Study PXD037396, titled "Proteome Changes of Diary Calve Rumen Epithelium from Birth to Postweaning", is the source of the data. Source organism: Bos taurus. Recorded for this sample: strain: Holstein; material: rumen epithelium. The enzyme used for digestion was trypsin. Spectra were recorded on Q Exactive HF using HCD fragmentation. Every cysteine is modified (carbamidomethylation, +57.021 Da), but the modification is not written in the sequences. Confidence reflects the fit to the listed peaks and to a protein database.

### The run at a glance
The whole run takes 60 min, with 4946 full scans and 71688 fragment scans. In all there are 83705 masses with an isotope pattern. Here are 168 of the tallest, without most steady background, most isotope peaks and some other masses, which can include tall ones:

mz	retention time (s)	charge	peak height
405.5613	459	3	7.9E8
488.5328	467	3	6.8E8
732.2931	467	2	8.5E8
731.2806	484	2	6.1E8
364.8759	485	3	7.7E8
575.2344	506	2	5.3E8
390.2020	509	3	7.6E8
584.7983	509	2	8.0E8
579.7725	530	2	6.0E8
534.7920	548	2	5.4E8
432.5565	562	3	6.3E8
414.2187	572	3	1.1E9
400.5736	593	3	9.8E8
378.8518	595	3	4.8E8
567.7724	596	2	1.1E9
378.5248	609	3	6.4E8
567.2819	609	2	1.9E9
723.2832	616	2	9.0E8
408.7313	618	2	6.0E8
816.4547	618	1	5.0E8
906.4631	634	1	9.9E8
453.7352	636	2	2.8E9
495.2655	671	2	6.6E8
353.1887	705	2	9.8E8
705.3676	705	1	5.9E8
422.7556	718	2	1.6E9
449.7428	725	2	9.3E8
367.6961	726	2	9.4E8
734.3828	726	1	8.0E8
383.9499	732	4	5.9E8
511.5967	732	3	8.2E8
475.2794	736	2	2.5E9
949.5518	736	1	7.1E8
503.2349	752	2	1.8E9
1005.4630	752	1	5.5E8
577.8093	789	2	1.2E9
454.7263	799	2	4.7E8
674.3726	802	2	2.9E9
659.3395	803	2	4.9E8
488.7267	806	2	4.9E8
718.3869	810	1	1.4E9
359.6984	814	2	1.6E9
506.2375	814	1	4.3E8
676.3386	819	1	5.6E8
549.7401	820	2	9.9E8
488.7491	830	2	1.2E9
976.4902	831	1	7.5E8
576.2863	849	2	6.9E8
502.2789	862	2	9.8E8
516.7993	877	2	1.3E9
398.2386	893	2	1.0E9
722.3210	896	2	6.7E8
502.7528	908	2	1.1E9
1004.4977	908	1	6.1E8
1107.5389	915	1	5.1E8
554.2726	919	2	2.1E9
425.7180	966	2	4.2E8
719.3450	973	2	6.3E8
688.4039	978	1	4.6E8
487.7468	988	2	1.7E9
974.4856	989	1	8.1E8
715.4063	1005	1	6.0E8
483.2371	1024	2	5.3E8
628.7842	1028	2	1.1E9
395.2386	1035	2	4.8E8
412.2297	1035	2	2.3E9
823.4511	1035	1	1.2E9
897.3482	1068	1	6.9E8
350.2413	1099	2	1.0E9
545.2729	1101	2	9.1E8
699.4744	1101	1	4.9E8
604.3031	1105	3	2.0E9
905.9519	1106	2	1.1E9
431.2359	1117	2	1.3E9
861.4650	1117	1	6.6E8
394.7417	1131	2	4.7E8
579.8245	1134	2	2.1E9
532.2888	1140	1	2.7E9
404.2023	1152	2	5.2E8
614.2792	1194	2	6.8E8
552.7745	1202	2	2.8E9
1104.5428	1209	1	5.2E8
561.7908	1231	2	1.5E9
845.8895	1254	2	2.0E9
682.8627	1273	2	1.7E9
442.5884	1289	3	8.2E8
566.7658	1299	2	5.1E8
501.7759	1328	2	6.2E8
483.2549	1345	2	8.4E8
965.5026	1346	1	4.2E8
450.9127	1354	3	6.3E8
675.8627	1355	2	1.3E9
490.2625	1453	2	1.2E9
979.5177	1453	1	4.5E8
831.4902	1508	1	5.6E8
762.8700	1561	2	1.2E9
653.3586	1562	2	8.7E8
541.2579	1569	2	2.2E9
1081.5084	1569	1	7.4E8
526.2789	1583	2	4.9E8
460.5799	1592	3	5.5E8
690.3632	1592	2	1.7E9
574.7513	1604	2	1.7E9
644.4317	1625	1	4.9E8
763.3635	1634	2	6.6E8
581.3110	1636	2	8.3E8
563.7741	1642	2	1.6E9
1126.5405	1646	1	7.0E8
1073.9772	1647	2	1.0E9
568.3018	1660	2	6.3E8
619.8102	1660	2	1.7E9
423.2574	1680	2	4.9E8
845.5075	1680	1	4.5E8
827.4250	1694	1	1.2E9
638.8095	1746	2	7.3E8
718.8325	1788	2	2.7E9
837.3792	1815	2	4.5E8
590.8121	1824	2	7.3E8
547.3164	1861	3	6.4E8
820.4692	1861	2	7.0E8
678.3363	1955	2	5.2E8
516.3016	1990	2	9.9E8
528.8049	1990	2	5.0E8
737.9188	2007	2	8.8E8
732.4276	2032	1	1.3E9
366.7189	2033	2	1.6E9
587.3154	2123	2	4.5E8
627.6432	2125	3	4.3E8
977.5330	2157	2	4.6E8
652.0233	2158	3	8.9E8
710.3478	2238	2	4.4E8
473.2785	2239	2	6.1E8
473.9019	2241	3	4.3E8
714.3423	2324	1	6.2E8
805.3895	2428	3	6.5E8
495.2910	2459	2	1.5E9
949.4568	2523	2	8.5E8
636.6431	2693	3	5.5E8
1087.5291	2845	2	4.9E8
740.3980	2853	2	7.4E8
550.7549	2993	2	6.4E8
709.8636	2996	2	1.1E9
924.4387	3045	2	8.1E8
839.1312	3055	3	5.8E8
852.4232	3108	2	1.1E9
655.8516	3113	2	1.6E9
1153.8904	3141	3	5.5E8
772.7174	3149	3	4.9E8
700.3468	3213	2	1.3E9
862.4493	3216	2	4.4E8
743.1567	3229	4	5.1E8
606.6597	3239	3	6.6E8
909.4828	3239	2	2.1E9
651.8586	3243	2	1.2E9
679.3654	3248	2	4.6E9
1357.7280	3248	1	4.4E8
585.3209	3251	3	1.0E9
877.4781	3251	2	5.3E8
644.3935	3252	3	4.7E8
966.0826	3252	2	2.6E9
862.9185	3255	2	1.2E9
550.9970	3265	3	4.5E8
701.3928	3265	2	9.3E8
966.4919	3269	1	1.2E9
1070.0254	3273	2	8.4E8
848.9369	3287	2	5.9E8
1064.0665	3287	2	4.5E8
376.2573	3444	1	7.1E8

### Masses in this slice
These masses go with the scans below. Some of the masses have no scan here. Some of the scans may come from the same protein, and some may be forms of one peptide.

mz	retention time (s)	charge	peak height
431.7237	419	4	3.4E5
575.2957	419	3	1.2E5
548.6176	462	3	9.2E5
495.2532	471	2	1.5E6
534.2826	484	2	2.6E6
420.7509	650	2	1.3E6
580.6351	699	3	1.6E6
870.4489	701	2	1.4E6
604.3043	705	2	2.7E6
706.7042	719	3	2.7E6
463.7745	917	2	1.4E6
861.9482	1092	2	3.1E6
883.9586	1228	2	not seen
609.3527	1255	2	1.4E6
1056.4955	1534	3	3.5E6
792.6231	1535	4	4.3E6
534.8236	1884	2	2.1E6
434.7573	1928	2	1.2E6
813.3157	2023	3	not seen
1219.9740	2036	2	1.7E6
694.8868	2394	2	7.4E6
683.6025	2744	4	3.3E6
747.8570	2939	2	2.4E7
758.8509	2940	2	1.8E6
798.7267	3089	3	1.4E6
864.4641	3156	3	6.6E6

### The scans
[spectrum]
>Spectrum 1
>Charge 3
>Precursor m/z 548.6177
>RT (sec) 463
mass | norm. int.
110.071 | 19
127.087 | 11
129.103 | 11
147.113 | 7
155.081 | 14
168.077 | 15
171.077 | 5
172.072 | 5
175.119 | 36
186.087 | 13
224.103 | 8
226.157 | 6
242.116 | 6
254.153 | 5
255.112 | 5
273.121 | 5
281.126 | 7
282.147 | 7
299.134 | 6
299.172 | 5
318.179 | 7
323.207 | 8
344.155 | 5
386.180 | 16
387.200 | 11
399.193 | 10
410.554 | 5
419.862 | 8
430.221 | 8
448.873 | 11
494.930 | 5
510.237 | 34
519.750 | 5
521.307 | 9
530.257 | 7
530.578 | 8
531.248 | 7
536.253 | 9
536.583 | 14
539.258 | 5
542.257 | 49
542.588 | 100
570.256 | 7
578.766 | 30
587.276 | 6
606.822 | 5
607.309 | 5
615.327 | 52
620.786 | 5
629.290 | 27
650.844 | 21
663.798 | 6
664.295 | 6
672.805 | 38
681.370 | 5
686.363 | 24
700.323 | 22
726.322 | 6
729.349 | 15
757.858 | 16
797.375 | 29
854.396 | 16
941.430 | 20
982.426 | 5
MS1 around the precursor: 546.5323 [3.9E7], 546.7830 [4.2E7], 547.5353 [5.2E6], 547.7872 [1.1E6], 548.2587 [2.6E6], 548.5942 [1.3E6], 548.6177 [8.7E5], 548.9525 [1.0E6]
Peak annotations: {"175.119": "y1 +R", "681.370": "y7", "615.327": "y12(2+)", "650.844": "y13(2+) +A", "686.363": "y14(2+) +A", "273.121": "b3 +GSQ", "344.155": "b4 +A", "606.822": "y12-NH3(2+)", "255.112": "b3-H2O", "110.071": "imm H"}
Potential peptides:
1) GSQAAPSAHRPGPAPSR [90%]

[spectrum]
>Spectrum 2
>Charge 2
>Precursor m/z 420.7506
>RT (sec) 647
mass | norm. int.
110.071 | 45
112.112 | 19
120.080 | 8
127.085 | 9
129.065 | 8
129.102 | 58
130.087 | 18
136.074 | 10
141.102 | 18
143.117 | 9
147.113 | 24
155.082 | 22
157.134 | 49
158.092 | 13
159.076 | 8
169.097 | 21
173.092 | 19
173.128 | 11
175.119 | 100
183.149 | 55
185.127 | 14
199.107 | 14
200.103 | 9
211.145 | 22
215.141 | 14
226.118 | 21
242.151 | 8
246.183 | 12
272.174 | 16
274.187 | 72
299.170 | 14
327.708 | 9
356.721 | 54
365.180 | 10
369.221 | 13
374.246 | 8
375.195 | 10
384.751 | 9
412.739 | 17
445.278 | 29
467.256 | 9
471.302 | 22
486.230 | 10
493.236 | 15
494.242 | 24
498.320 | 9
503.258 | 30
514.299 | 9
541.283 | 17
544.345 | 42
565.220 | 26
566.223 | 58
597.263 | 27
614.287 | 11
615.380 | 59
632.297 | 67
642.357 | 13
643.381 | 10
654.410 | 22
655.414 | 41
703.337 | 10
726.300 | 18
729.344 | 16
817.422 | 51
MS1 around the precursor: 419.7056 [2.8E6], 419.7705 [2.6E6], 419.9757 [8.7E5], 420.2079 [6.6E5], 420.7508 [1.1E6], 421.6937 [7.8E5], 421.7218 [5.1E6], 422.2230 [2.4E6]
Peak annotations: {"147.113": "y1 +K", "246.183": "y2 +V", "374.246": "y3 +Q", "445.278": "y4 +A", "544.345": "y5 +V", "615.380": "y6 +A", "356.721": "y7(2+) +P", "129.065": "b2 +AG", "226.118": "b3 +P", "467.256": "b6 +AVA", "129.102": "y1-H2O", "130.087": "y1-NH3"}
Potential peptides:
1) AGPAVAQVK [99%]

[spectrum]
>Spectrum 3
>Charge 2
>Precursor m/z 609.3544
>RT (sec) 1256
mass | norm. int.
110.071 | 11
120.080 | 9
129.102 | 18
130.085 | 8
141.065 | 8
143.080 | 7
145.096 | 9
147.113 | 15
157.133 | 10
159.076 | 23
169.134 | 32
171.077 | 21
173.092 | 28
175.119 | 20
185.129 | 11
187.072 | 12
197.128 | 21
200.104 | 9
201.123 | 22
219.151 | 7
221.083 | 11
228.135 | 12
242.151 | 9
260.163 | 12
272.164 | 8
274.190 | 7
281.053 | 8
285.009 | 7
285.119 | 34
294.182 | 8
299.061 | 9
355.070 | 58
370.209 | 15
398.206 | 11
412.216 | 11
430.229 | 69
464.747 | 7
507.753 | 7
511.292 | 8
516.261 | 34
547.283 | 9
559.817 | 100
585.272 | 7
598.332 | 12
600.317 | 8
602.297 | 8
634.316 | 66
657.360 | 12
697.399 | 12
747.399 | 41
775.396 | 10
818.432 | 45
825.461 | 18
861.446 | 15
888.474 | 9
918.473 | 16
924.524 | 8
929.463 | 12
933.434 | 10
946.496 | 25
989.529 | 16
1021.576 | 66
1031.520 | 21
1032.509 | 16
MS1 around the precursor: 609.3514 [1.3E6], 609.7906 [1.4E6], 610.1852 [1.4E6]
Peak annotations: {"175.119": "y1 +R", "598.332": "y6", "697.399": "y7 +V", "825.461": "y8 +Q", "924.524": "y9 +V", "1021.576": "y10 +P", "511.292": "y10(2+)", "559.817": "y11(2+) +P", "197.128": "b2 +VP", "294.182": "b3 +P", "169.134": "a2"}
Potential peptides:
1) VPPVQVGTPAPR [99%]

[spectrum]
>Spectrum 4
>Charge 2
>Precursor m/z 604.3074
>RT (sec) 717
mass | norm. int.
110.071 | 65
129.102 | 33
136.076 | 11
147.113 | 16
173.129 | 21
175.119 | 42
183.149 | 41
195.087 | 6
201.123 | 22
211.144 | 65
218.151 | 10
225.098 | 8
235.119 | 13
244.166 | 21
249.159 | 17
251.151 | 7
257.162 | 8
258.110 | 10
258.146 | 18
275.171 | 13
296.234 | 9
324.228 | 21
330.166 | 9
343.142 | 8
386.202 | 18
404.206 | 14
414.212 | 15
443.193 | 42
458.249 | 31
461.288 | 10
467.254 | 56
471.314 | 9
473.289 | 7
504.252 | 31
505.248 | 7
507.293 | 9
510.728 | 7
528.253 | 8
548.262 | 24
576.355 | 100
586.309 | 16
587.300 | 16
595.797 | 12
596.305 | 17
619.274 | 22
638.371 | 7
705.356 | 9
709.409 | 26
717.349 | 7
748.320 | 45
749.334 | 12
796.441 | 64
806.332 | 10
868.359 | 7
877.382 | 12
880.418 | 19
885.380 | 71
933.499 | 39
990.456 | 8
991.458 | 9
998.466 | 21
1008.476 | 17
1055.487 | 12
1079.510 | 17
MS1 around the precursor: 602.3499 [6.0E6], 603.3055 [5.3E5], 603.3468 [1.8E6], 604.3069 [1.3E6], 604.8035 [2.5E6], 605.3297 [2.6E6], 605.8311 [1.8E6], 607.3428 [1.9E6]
Peak annotations: no assignments
Potential peptides: none found

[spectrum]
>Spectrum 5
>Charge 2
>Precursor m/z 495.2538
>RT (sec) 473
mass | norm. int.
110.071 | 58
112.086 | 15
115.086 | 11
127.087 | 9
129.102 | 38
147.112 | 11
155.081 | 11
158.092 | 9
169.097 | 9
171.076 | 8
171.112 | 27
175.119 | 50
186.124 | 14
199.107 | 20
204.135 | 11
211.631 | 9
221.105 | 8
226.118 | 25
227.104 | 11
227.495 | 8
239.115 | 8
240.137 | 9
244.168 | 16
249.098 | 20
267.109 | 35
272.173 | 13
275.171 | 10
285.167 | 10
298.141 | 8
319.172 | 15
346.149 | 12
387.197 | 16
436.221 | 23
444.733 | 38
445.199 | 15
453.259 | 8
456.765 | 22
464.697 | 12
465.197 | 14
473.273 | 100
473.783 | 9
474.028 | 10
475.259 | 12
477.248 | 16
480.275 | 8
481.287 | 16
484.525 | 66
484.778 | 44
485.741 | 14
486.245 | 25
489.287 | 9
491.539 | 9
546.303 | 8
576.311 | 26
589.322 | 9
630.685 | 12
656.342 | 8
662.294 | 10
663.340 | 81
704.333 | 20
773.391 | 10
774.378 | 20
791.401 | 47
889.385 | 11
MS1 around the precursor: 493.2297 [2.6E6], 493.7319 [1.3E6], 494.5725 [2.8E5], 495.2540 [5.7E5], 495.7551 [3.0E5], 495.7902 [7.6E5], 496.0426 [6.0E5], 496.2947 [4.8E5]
Peak annotations: {"175.119": "y1 +R", "319.172": "y3 +SG", "489.287": "y5 +AV", "576.311": "y6 +S", "663.340": "y7 +S", "791.401": "y8 +Q", "444.733": "y9(2+) +P", "199.107": "b2 +TP", "158.092": "y1-NH3", "773.391": "y8-H2O", "774.378": "y8-NH3", "387.197": "y8-H2O(2+)", "436.221": "y9-NH3(2+)", "171.112": "a2", "486.245": "prec-H2O(2+)", "112.086": "imm R-NH3"}
Potential peptides:
1) TPQSSAVSGR [99%]

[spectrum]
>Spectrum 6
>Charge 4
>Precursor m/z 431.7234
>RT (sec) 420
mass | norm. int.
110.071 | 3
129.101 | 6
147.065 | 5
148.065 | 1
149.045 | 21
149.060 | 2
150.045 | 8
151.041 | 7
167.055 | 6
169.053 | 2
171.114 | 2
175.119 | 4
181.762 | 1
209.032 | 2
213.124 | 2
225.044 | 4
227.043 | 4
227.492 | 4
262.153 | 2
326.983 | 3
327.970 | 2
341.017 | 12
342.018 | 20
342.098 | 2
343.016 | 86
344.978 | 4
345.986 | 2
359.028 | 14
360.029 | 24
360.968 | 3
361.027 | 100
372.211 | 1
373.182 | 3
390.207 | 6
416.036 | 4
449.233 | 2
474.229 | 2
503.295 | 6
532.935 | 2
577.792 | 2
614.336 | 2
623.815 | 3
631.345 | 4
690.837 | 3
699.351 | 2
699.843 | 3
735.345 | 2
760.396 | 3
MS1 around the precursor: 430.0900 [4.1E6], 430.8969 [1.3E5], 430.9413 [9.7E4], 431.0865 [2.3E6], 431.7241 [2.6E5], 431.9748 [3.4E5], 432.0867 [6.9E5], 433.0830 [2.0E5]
Peak annotations: {"175.119": "y1 +R", "262.153": "y2 +S", "390.207": "y3 +Q", "503.295": "y4 +I", "631.345": "y5 +Q", "760.396": "y6 +E", "449.233": "y7(2+) +H", "577.792": "y9(2+) +KE", "699.351": "y11(2+) +NE", "373.182": "y3-NH3", "614.336": "y5-NH3", "690.837": "y11-NH3(2+)", "213.124": "b2-NH3", "474.229": "b8-NH3(2+)", "110.071": "imm H"}
Potential peptides:
1) KTPNEKEHEQIQSR [90%]

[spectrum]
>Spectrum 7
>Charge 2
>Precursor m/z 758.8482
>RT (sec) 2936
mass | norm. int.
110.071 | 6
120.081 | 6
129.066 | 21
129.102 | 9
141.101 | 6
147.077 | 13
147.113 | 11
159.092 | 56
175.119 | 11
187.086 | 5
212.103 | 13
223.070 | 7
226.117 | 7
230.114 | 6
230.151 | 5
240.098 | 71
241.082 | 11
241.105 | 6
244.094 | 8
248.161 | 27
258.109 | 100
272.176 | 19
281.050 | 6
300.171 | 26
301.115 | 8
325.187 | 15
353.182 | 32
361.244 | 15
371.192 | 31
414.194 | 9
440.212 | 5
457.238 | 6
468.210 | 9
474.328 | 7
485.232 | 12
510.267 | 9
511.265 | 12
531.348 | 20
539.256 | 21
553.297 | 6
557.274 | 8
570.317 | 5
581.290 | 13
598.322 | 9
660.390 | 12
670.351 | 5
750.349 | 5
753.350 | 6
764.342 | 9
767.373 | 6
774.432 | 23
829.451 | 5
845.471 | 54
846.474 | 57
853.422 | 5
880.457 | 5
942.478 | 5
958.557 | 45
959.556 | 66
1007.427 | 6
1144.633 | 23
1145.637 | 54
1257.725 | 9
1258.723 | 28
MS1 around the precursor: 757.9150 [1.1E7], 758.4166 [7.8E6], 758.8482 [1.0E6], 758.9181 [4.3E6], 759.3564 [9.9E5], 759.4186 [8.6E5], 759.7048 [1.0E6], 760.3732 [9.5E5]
Peak annotations: no assignments
Potential peptides: no peptide assigned

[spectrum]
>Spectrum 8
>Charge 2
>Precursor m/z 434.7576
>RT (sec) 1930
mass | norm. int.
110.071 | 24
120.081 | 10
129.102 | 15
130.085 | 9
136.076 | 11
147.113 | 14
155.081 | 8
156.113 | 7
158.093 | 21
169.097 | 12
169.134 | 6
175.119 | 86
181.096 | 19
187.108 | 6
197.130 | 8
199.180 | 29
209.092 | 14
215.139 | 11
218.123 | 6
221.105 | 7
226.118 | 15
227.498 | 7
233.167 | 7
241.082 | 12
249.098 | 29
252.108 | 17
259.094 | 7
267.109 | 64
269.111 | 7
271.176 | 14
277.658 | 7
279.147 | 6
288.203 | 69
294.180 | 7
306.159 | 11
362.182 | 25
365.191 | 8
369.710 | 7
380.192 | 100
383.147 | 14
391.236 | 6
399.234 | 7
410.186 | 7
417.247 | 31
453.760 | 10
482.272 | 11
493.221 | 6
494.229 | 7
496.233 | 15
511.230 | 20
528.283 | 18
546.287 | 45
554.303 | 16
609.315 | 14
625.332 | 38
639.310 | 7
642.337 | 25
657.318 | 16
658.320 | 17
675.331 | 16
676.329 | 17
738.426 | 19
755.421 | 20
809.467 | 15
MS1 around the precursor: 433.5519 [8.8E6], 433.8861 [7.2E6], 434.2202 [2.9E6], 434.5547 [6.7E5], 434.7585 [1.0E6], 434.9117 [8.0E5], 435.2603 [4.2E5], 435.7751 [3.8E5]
Peak annotations: {"147.113": "y1 +K", "391.236": "y3 +ML", "755.421": "y6 +VQH", "609.315": "b5", "129.102": "y1-H2O", "130.085": "y1-NH3", "110.071": "imm H"}
Potential peptides:
1) LVQHMLK [40%]
2) LGGLHFPK [10%]
The fragments do not clearly separate these candidates.
Probably mixed in: EHLMLEEELR (3+, m/z 433.55): y1 175.119, b2 267.109, y2 288.203, b3 380.192, y3 417.247, b4 511.230, y4 546.287, y5 675.331

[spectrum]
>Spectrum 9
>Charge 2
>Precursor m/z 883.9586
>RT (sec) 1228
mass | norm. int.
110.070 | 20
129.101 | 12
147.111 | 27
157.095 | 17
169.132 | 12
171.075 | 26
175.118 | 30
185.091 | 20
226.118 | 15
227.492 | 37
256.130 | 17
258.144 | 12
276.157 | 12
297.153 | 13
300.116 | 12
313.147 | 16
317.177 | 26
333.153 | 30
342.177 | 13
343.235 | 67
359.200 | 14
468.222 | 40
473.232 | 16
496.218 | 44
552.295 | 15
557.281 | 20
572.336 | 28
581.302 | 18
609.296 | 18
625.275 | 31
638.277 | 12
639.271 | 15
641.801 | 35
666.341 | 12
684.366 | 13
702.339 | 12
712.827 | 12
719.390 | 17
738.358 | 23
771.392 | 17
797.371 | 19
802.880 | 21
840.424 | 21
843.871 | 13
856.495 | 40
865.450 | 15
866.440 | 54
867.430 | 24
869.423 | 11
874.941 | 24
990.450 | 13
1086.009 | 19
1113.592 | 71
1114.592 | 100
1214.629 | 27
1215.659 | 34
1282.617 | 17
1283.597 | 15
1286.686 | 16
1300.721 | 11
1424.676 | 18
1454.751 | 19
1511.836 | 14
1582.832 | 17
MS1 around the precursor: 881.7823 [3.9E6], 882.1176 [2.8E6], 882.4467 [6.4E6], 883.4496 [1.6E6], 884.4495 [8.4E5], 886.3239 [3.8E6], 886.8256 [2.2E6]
Peak annotations: no assignments
Potential peptides: no confident match

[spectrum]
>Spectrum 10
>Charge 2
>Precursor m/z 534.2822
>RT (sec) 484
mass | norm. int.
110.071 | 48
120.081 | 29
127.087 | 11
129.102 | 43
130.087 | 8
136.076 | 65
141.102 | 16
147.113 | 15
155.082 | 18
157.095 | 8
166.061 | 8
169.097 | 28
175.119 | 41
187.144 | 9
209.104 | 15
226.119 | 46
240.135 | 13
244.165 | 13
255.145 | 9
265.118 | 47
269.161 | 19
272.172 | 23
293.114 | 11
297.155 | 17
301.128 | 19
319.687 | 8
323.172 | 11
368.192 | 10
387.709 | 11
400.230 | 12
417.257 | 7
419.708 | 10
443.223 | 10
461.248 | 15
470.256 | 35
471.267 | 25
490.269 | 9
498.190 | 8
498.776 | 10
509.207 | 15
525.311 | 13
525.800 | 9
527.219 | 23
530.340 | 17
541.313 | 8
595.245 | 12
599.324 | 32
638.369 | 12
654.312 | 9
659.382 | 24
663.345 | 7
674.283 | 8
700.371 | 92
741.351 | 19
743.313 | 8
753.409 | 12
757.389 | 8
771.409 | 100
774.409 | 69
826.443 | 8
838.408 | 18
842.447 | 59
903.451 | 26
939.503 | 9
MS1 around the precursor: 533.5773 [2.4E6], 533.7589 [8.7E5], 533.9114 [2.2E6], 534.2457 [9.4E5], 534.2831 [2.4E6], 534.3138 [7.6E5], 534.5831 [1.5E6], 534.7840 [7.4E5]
Peak annotations: {"175.119": "y1 +R", "272.172": "y2 +P", "400.230": "y3 +Q", "471.267": "y4 +A", "599.324": "y5 +Q", "700.371": "y6 +T", "771.409": "y7 +A", "842.447": "y8 +A", "939.503": "y9 +P", "470.256": "y9(2+)", "226.119": "b3 +AGP", "297.155": "b4 +A", "368.192": "b5 +A", "255.145": "y2-NH3", "461.248": "y9-H2O(2+)", "269.161": "a4", "240.135": "PAA internal"}
Potential peptides:
1) AGPAATQAQPR [99%]
Probably mixed in: YEDEINKR (2+, m/z 533.76): b2 293.114, y3 417.257, y4 530.340, y5 659.382, y6 774.409, y7 903.451

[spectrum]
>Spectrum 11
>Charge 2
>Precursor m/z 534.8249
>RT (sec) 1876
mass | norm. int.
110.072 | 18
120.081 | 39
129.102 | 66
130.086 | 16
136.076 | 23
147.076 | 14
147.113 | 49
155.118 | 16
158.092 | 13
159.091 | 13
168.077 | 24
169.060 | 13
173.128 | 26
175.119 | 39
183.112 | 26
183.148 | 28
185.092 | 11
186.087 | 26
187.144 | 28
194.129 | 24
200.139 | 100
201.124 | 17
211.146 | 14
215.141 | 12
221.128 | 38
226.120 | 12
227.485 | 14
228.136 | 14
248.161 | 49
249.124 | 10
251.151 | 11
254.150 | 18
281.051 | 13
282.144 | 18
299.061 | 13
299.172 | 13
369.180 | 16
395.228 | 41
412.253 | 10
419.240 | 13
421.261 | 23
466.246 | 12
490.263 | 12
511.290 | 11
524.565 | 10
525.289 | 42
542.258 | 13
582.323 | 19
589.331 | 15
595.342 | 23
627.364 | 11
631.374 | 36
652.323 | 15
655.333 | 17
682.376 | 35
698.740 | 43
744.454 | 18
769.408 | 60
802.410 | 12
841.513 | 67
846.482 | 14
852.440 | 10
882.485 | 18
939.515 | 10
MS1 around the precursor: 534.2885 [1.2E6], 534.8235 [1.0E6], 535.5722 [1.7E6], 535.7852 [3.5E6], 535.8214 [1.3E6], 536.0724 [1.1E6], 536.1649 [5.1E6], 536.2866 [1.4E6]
Peak annotations: {"147.113": "y1 +K", "631.374": "y6", "744.454": "y7 +L", "841.513": "y8 +P", "421.261": "y8(2+)", "228.136": "b2 +NL", "129.102": "y1-H2O", "130.086": "y1-NH3", "412.253": "y8-H2O(2+)", "200.139": "a2", "511.290": "PLTQA internal", "582.323": "PLTQAA internal"}
Potential peptides:
1) NLPLTQAALK [90%]
Probably mixed in: QGLSSSIFTK (2+, m/z 534.29): b2 186.087, y2 248.161, b3 299.172, y3 395.228, y5 595.342, y6 682.376, y7 769.408, y9 939.515

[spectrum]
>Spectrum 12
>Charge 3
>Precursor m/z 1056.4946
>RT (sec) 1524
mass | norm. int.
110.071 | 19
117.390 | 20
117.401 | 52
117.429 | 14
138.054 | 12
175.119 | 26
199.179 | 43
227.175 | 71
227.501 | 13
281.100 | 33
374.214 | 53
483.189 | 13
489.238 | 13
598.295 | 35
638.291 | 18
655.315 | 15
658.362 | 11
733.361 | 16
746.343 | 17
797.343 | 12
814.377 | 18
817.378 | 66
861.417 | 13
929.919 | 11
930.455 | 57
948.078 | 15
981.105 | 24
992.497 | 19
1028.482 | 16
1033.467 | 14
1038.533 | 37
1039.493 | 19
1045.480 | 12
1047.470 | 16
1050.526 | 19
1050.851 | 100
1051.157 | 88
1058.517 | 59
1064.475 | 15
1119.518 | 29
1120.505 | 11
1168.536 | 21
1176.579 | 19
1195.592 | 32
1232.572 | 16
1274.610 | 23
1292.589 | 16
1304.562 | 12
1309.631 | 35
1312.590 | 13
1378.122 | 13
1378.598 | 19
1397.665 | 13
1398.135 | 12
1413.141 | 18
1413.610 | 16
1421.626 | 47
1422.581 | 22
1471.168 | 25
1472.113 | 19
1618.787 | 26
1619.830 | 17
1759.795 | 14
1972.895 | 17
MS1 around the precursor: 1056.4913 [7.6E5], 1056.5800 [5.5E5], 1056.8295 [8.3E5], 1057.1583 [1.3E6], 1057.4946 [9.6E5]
Peak annotations: {"175.119": "y1 +R", "374.214": "y3 +AQ", "489.238": "y4 +D", "746.343": "y6 +QE", "817.378": "y7 +A", "930.455": "y8 +L", "1058.517": "y9 +Q", "1195.592": "y10 +H", "598.295": "y10(2+)", "1309.631": "y11 +N", "655.315": "y11(2+)", "1168.536": "y20(2+)", "1232.572": "y21(2+) +Q", "1312.590": "y22(2+) +C", "1378.122": "y23(2+) +M", "1421.626": "y24(2+) +S", "948.078": "y24(3+)", "1471.168": "y25(2+) +V", "981.105": "y25(3+)", "227.175": "b2 +LL", "1274.610": "b11", "1759.795": "b15", "929.919": "b16(2+) +V", "1972.895": "b17 +N", "1119.518": "b19(2+) +HQ", "1292.589": "y11-NH3", "814.377": "b14-H2O(2+)", "199.179": "a2", "110.071": "imm H"}
Potential peptides:
1) LLVSMCQGNRDENQNVNHQLAQEDAQR [99%]

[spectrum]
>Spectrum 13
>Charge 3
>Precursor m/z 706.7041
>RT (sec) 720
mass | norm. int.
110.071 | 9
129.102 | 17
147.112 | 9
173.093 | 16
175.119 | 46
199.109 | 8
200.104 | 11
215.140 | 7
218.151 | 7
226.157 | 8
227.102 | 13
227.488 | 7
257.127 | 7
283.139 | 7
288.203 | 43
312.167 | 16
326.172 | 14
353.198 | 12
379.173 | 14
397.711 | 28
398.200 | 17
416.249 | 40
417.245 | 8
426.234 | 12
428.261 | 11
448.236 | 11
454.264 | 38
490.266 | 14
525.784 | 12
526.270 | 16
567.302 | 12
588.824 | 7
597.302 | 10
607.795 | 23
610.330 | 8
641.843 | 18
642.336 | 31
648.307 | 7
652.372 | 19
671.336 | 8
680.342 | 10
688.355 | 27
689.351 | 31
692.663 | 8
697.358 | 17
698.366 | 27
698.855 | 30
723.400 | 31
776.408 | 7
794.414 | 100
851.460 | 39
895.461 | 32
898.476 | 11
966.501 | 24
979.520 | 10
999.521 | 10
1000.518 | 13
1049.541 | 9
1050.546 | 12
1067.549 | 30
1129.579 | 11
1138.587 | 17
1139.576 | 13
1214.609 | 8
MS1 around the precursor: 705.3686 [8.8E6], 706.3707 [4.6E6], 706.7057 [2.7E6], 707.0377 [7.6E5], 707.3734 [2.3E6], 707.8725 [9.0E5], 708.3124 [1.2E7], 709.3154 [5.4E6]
Peak annotations: {"147.112": "y1 +K", "218.151": "y2 +A", "416.249": "y4 +PT", "610.330": "y6 +GH", "697.358": "y7 +S", "794.414": "y8 +P", "397.711": "y8(2+)", "895.461": "y9 +T", "448.236": "y9(2+)", "966.501": "y10 +A", "1067.549": "y11 +T", "1138.587": "y12 +A", "226.157": "b2 +KP", "454.264": "b4 +EV", "652.372": "b6 +PT", "723.400": "b7 +A", "851.460": "b8 +Q", "426.234": "b8(2+)", "979.520": "b9 +Q", "490.266": "b9(2+)", "1050.546": "b10 +A", "525.784": "b10(2+)", "129.102": "y1-H2O", "680.342": "y7-NH3", "776.408": "y8-H2O", "1049.541": "y11-H2O", "689.351": "y14-NH3(2+)", "353.198": "b7-H2O(2+)", "567.302": "b11-H2O(2+)", "173.093": "TA internal", "199.109": "PT internal", "200.104": "AQ internal", "227.102": "PE internal", "326.172": "PEV internal", "379.173": "PSGH internal", "398.200": "PTAQ internal", "597.302": "PTAQQA internal", "110.071": "imm H", "698.366": "y7 iso1"}
Potential peptides:
1) KPEVPTAQQATATPSGHPTAK selected as M+1 [99%]

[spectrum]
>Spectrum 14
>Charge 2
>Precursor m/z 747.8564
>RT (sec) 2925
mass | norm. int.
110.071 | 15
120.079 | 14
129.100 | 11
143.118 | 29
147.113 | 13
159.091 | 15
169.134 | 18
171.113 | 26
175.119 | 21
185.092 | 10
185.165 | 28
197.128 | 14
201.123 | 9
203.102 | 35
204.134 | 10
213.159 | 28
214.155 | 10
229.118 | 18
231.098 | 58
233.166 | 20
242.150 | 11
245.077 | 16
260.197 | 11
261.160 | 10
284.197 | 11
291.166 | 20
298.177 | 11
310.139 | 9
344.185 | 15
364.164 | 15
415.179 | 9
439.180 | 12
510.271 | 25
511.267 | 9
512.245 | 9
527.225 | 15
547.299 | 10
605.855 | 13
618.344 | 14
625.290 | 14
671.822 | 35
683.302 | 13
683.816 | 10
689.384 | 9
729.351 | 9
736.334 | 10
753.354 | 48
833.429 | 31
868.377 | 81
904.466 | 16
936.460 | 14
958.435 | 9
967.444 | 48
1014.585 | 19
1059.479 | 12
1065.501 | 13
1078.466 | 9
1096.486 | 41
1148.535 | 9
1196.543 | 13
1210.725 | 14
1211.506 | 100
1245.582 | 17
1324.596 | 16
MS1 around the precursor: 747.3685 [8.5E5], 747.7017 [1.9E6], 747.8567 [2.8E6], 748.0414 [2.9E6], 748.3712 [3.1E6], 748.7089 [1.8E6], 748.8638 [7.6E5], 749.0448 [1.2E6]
Peak annotations: {"175.119": "y1 +R", "510.271": "y4 +FTS", "625.290": "y5 +D", "753.354": "y6 +Q", "868.377": "y7 +D", "967.444": "y8 +V", "1096.486": "y9 +E", "1211.506": "y10 +D", "1324.596": "y11 +I", "171.113": "b2 +GL", "284.197": "b3 +I", "736.334": "y6-NH3", "1078.466": "y9-H2O", "143.118": "a2", "120.079": "imm F"}
Potential peptides:
1) GLIDEVDQDFTSR [99%]

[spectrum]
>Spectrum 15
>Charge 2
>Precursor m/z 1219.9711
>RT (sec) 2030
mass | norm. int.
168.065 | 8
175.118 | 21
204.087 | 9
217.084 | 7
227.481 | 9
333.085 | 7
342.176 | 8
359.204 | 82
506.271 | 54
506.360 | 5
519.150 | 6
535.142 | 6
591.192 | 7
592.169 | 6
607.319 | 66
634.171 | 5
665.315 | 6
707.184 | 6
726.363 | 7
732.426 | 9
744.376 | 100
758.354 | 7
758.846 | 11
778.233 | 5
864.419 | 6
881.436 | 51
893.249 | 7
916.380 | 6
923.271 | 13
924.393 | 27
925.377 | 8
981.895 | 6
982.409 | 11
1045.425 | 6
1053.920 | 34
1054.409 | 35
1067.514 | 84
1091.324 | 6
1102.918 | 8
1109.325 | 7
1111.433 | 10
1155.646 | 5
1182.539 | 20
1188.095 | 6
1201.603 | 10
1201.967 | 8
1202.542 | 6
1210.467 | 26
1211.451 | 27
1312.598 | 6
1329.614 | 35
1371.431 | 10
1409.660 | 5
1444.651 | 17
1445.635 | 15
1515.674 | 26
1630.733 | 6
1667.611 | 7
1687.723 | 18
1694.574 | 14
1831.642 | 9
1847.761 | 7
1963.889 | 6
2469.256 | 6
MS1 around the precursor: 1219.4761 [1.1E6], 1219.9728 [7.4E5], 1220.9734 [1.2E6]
Peak annotations: {"175.118": "y1 +R", "359.204": "y3 +PS", "506.271": "y4 +F", "607.319": "y5 +T", "744.376": "y6 +H", "881.436": "y7 +H", "1067.514": "y8 +W", "1182.539": "y9 +D", "1329.614": "y10 +F", "665.315": "y10(2+)", "1444.651": "y11 +D", "1515.674": "y12 +A", "758.354": "y12(2+)", "1630.733": "y13 +D", "1687.723": "y14 +G", "1847.761": "y15 +C", "924.393": "y15(2+)", "981.895": "y16(2+) +D", "1053.920": "y18(2+) +GS", "1111.433": "y19(2+) +D", "217.084": "b2 +SE", "591.192": "b6", "923.271": "b9 +CGD", "1109.325": "b11 +AD", "1371.431": "b13 +FD", "1694.574": "b15 +WH", "1831.642": "b16 +H", "342.176": "y3-NH3", "726.363": "y6-H2O", "864.419": "y7-NH3", "1312.598": "y10-NH3", "1045.425": "y18-NH3(2+)", "1102.918": "y19-NH3(2+)", "1091.324": "b11-H2O", "1210.467": "prec-H2O(2+)", "333.085": "DCG internal"}
Potential peptides:
1) SEDGSDCGDADFDWHHTFPSR selected as M+1 [99%]

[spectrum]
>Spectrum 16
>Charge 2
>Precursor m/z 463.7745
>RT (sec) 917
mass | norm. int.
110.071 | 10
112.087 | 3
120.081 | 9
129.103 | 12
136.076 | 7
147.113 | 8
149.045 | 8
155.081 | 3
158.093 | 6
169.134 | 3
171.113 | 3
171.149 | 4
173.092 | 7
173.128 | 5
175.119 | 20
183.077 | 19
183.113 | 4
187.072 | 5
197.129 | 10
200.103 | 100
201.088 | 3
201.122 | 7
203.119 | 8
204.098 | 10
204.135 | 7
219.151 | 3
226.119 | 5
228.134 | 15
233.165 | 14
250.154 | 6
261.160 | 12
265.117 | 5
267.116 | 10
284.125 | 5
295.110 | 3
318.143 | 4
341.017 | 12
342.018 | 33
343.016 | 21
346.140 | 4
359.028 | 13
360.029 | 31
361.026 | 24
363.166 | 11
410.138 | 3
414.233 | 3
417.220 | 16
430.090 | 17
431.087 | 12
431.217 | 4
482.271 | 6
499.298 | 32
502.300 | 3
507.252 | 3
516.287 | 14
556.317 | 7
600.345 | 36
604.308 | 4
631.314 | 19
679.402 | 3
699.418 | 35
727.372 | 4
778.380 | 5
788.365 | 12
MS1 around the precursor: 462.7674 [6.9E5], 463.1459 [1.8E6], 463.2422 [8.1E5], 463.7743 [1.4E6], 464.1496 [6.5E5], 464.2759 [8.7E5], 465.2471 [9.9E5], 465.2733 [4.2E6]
Peak annotations: {"175.119": "y1 +R", "499.298": "y4 +PQV", "250.154": "y4(2+)", "600.345": "y5 +T", "699.418": "y6 +V", "228.134": "b3 +AGV", "158.093": "y1-NH3", "482.271": "y4-NH3", "112.087": "imm R-NH3"}
Potential peptides:
1) AGVVTPQVR [98%]
Probably mixed in: M(+15.99)FDVGGQR (2+, m/z 463.22): b2 295.110, b3 410.138, y4 417.220, y5 516.287, y6 631.314, y7 778.380

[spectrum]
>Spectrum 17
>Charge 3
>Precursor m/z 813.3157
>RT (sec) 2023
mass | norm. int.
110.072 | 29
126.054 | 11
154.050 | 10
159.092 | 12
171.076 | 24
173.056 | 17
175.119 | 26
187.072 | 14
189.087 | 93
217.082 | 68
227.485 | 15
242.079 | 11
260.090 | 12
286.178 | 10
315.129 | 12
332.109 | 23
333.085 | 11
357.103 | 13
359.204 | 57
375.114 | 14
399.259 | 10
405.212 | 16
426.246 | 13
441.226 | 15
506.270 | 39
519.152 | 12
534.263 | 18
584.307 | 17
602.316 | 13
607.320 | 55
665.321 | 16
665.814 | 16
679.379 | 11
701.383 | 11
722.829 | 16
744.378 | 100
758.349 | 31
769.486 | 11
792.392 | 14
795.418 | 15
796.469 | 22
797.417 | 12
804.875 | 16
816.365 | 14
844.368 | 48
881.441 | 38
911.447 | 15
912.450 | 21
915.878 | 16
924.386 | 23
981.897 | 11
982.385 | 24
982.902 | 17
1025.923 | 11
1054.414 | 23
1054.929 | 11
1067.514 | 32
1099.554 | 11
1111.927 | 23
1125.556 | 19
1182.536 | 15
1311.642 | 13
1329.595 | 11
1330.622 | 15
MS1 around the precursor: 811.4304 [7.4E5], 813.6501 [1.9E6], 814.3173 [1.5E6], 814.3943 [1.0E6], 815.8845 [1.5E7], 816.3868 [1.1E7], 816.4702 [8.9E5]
Peak annotations: {"175.119": "y1 +R", "359.204": "y3 +PS", "506.270": "y4 +F", "607.320": "y5 +T", "744.378": "y6 +H", "881.441": "y7 +H", "441.226": "y7(2+)", "1067.514": "y8 +W", "534.263": "y8(2+)", "1182.536": "y9 +D", "1329.595": "y10 +F", "665.321": "y10(2+)", "722.829": "y11(2+) +D", "758.349": "y12(2+) +A", "844.368": "y14(2+) +GD", "924.386": "y15(2+) +C", "981.897": "y16(2+) +D", "217.082": "b2 +SE", "332.109": "b3 +D", "915.878": "y15-NH3(2+)", "189.087": "a2", "173.056": "DG internal", "187.072": "DA internal", "242.079": "DGS-H2O internal", "260.090": "DGS internal", "333.085": "DCG internal", "375.114": "DGSD internal", "110.072": "imm H", "159.092": "imm W"}
Potential peptides:
1) SEDGSDCGDADFDWHHTFPSR [99%]

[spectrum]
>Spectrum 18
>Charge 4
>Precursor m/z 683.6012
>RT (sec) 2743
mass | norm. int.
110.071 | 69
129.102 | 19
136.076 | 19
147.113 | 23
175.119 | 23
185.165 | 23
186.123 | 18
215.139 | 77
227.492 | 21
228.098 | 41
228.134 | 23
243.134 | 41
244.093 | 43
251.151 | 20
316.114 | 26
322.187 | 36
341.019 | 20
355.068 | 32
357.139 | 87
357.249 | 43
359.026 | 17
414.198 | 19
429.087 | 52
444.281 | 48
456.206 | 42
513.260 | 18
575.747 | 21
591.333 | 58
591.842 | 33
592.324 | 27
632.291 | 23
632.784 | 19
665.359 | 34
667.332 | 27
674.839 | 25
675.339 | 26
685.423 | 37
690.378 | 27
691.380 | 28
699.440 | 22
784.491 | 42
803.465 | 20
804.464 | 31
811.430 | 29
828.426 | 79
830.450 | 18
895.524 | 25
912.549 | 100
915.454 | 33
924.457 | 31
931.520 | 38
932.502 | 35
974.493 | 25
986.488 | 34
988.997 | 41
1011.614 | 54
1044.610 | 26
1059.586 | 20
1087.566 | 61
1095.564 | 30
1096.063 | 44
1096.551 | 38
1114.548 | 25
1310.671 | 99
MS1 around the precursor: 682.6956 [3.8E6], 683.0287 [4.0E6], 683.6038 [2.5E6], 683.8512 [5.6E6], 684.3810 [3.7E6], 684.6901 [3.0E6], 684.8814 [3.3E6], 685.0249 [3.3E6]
Peak annotations: {"175.119": "y1 +R", "665.359": "y5", "828.426": "y6 +Y", "915.454": "y7 +S", "986.488": "y8 +A", "1114.548": "y9 +Q", "1310.671": "y11 +PV", "988.997": "y16(2+)", "1095.564": "y18(2+) +NV", "243.134": "b2 +IE", "186.123": "y3-H2O(2+)", "1096.551": "y9-H2O", "215.139": "a2", "316.114": "EDA internal", "414.198": "DAIN internal", "110.071": "imm H", "136.076": "imm Y", "1096.063": "y18(2+) iso1"}
Potential peptides:
1) IEDAINVLQCHKPVQASYFETLR [90%]

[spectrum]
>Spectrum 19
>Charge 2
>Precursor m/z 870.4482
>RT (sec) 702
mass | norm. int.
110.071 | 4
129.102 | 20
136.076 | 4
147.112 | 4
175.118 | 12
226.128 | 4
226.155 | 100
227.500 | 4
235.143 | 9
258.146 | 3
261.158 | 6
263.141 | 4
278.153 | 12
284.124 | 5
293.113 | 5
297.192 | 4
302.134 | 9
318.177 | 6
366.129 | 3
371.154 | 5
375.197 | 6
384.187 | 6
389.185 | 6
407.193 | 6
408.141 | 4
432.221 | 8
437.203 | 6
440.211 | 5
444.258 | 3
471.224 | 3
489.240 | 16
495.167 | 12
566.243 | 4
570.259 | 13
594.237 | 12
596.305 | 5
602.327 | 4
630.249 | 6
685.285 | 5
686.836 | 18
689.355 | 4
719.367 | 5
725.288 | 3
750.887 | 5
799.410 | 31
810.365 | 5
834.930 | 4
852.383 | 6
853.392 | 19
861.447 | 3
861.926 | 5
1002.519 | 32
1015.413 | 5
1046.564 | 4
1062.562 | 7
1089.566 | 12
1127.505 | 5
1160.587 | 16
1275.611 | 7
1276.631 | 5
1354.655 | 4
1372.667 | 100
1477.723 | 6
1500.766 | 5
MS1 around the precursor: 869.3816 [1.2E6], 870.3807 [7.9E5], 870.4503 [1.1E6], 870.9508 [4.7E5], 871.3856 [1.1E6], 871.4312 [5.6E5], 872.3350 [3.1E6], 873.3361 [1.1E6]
Peak annotations: {"175.118": "y1 +R", "444.258": "y4 +PAT", "719.367": "y7 +SST", "1002.519": "y10 +PSV", "1160.587": "y12 +AS", "1275.611": "y13 +D", "1372.667": "y14 +P", "686.836": "y14(2+)", "1500.766": "y15 +K", "750.887": "y15(2+)", "799.410": "y16(2+) +P", "834.930": "y17(2+) +A", "1354.655": "y14-H2O", "861.447": "prec-H2O(2+)", "861.926": "prec-NH3(2+)", "284.124": "PDA internal", "297.192": "APK internal", "371.154": "PDAS internal", "596.305": "PKPDAS internal"}
Potential peptides:
1) AAPKPDASPSVSSTPATR [99%]

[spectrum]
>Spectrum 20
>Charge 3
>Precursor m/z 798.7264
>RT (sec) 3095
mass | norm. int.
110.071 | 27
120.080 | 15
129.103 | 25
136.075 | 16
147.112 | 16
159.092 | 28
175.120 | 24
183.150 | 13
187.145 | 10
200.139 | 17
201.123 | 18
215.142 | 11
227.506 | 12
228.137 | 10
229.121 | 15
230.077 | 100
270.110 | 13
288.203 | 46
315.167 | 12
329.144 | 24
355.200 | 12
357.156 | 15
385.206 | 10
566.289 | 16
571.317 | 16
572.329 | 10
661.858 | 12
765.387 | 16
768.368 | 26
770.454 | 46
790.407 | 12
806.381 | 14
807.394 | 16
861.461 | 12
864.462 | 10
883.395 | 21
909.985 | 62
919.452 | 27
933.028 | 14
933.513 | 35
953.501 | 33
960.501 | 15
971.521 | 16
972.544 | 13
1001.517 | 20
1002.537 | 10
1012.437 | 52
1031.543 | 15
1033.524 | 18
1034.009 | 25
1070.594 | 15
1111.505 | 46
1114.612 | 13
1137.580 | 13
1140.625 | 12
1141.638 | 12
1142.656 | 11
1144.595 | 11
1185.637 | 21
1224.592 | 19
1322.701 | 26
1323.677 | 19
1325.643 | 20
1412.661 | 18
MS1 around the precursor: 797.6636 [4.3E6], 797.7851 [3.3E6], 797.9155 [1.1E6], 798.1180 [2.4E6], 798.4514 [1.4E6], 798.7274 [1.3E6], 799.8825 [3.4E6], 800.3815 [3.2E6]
Peak annotations: {"175.120": "y1 +R", "765.387": "y7", "864.462": "y8 +V", "1001.517": "y9 +H", "1114.612": "y10 +L", "1185.637": "y11 +A", "1322.701": "y12 +H", "661.858": "y12(2+)", "861.461": "y17(2+)", "909.985": "y18(2+) +P", "953.501": "y19(2+) +S", "1033.524": "y20(2+) +C", "230.077": "b2 +DN", "329.144": "b3 +V", "806.381": "b16-H2O(2+)", "110.071": "imm H", "120.080": "imm F"}
Potential peptides:
1) DNVCSPGGATIHALHVLESGGFR [99%]

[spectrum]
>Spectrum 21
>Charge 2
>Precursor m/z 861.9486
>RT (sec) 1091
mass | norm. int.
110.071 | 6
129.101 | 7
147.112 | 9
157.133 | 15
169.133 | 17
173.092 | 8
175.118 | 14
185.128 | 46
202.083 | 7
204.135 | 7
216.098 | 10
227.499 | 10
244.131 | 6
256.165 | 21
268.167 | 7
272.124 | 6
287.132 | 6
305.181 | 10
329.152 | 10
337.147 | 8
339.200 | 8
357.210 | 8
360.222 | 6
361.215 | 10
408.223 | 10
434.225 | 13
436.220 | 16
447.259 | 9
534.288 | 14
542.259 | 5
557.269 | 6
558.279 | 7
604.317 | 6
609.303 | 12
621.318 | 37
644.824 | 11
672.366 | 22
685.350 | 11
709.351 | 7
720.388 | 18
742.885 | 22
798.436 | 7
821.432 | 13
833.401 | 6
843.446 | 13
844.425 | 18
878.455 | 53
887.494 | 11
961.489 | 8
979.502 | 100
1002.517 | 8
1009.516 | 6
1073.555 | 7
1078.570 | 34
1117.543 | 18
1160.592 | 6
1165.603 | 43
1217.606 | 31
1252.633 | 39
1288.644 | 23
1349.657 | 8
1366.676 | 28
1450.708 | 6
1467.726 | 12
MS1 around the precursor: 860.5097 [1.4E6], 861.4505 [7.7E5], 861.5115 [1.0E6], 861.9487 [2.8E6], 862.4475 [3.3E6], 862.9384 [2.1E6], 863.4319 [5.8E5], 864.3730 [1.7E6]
Peak annotations: {"147.112": "y1 +K", "360.222": "y3 +NV", "447.259": "y4 +S", "534.288": "y5 +S", "621.318": "y6 +S", "720.388": "y7 +V", "821.432": "y8 +T", "878.455": "y9 +G", "979.502": "y10 +T", "1078.570": "y11 +V", "1165.603": "y12 +S", "1252.633": "y13 +S", "1366.676": "y14 +N", "1467.726": "y15 +T", "185.128": "b2 +LA", "256.165": "b3 +A", "357.210": "b4 +T", "129.101": "y1-H2O", "961.489": "y10-H2O", "1349.657": "y14-NH3", "1450.708": "y15-NH3", "339.200": "b4-H2O", "157.133": "a2", "173.092": "AT internal", "202.083": "NS internal", "216.098": "TN internal", "287.132": "ATN internal"}
Potential peptides:
1) LAATNSSVTGTVSSSNVK [99%]

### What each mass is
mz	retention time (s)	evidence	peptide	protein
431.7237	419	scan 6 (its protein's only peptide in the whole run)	KTPNEKEHEQIQSR	CCDC9B (rests on one peptide)
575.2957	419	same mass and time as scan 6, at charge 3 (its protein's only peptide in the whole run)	KTPNEKEHEQIQSR	CCDC9B (rests on one peptide)
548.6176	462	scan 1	GSQAAPSAHRPGPAPSR	TCOF1
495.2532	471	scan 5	TPQSSAVSGR	TCOF1
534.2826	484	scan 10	AGPAATQAQPR	TCOF1
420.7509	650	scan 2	AGPAVAQVK	TCOF1
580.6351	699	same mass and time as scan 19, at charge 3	AAPKPDASPSVSSTPATR	TCOF1
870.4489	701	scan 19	AAPKPDASPSVSSTPATR	TCOF1
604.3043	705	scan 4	unknown	-
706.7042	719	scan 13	KPEVPTAQQATATPSGHPTAK selected as M+1	TCOF1
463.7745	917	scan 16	AGVVTPQVR	TCOF1
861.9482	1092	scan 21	LAATNSSVTGTVSSSNVK	TCOF1
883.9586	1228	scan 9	unknown	-
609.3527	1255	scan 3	VPPVQVGTPAPR	TCOF1
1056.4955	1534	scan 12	LLVSMCQGNRDENQNVNHQLAQEDAQR	ANXA7
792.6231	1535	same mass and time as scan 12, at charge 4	LLVSMCQGNRDENQNVNHQLAQEDAQR	ANXA7
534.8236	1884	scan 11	NLPLTQAALK	TCOF1
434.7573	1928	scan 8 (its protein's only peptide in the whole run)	LVQHMLK (only a guess)	PANX3, if the peptide is right (rests on one peptide)
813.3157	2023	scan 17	SEDGSDCGDADFDWHHTFPSR	FGA
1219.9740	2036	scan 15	SEDGSDCGDADFDWHHTFPSR selected as M+1	FGA
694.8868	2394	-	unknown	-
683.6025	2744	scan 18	IEDAINVLQCHKPVQASYFETLR	NUDT3
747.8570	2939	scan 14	GLIDEVDQDFTSR	FGA
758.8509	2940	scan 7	unknown	-
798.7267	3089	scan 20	DNVCSPGGATIHALHVLESGGFR	PYCR1
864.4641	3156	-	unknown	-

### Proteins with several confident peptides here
- Scans 1, 2, 3, 5, 10, 11, 13, 16, 19 and 21: 10 peptides of Treacle ribosome biogenesis factor 1 (TCOF1, E1BHU1). These scans cover residues 108-125, 248-256, 392-402, 591-602, 682-690, 767-776, 1040-1049, 1098-1118, 1139-1155 and 1198-1215 of its 1458 residues.
- Scans 14, 15 and 17: 2 peptides of Fibrinogen alpha chain (FGA, P02672). These scans cover residues 75-87 and 479-499 of its 615 residues.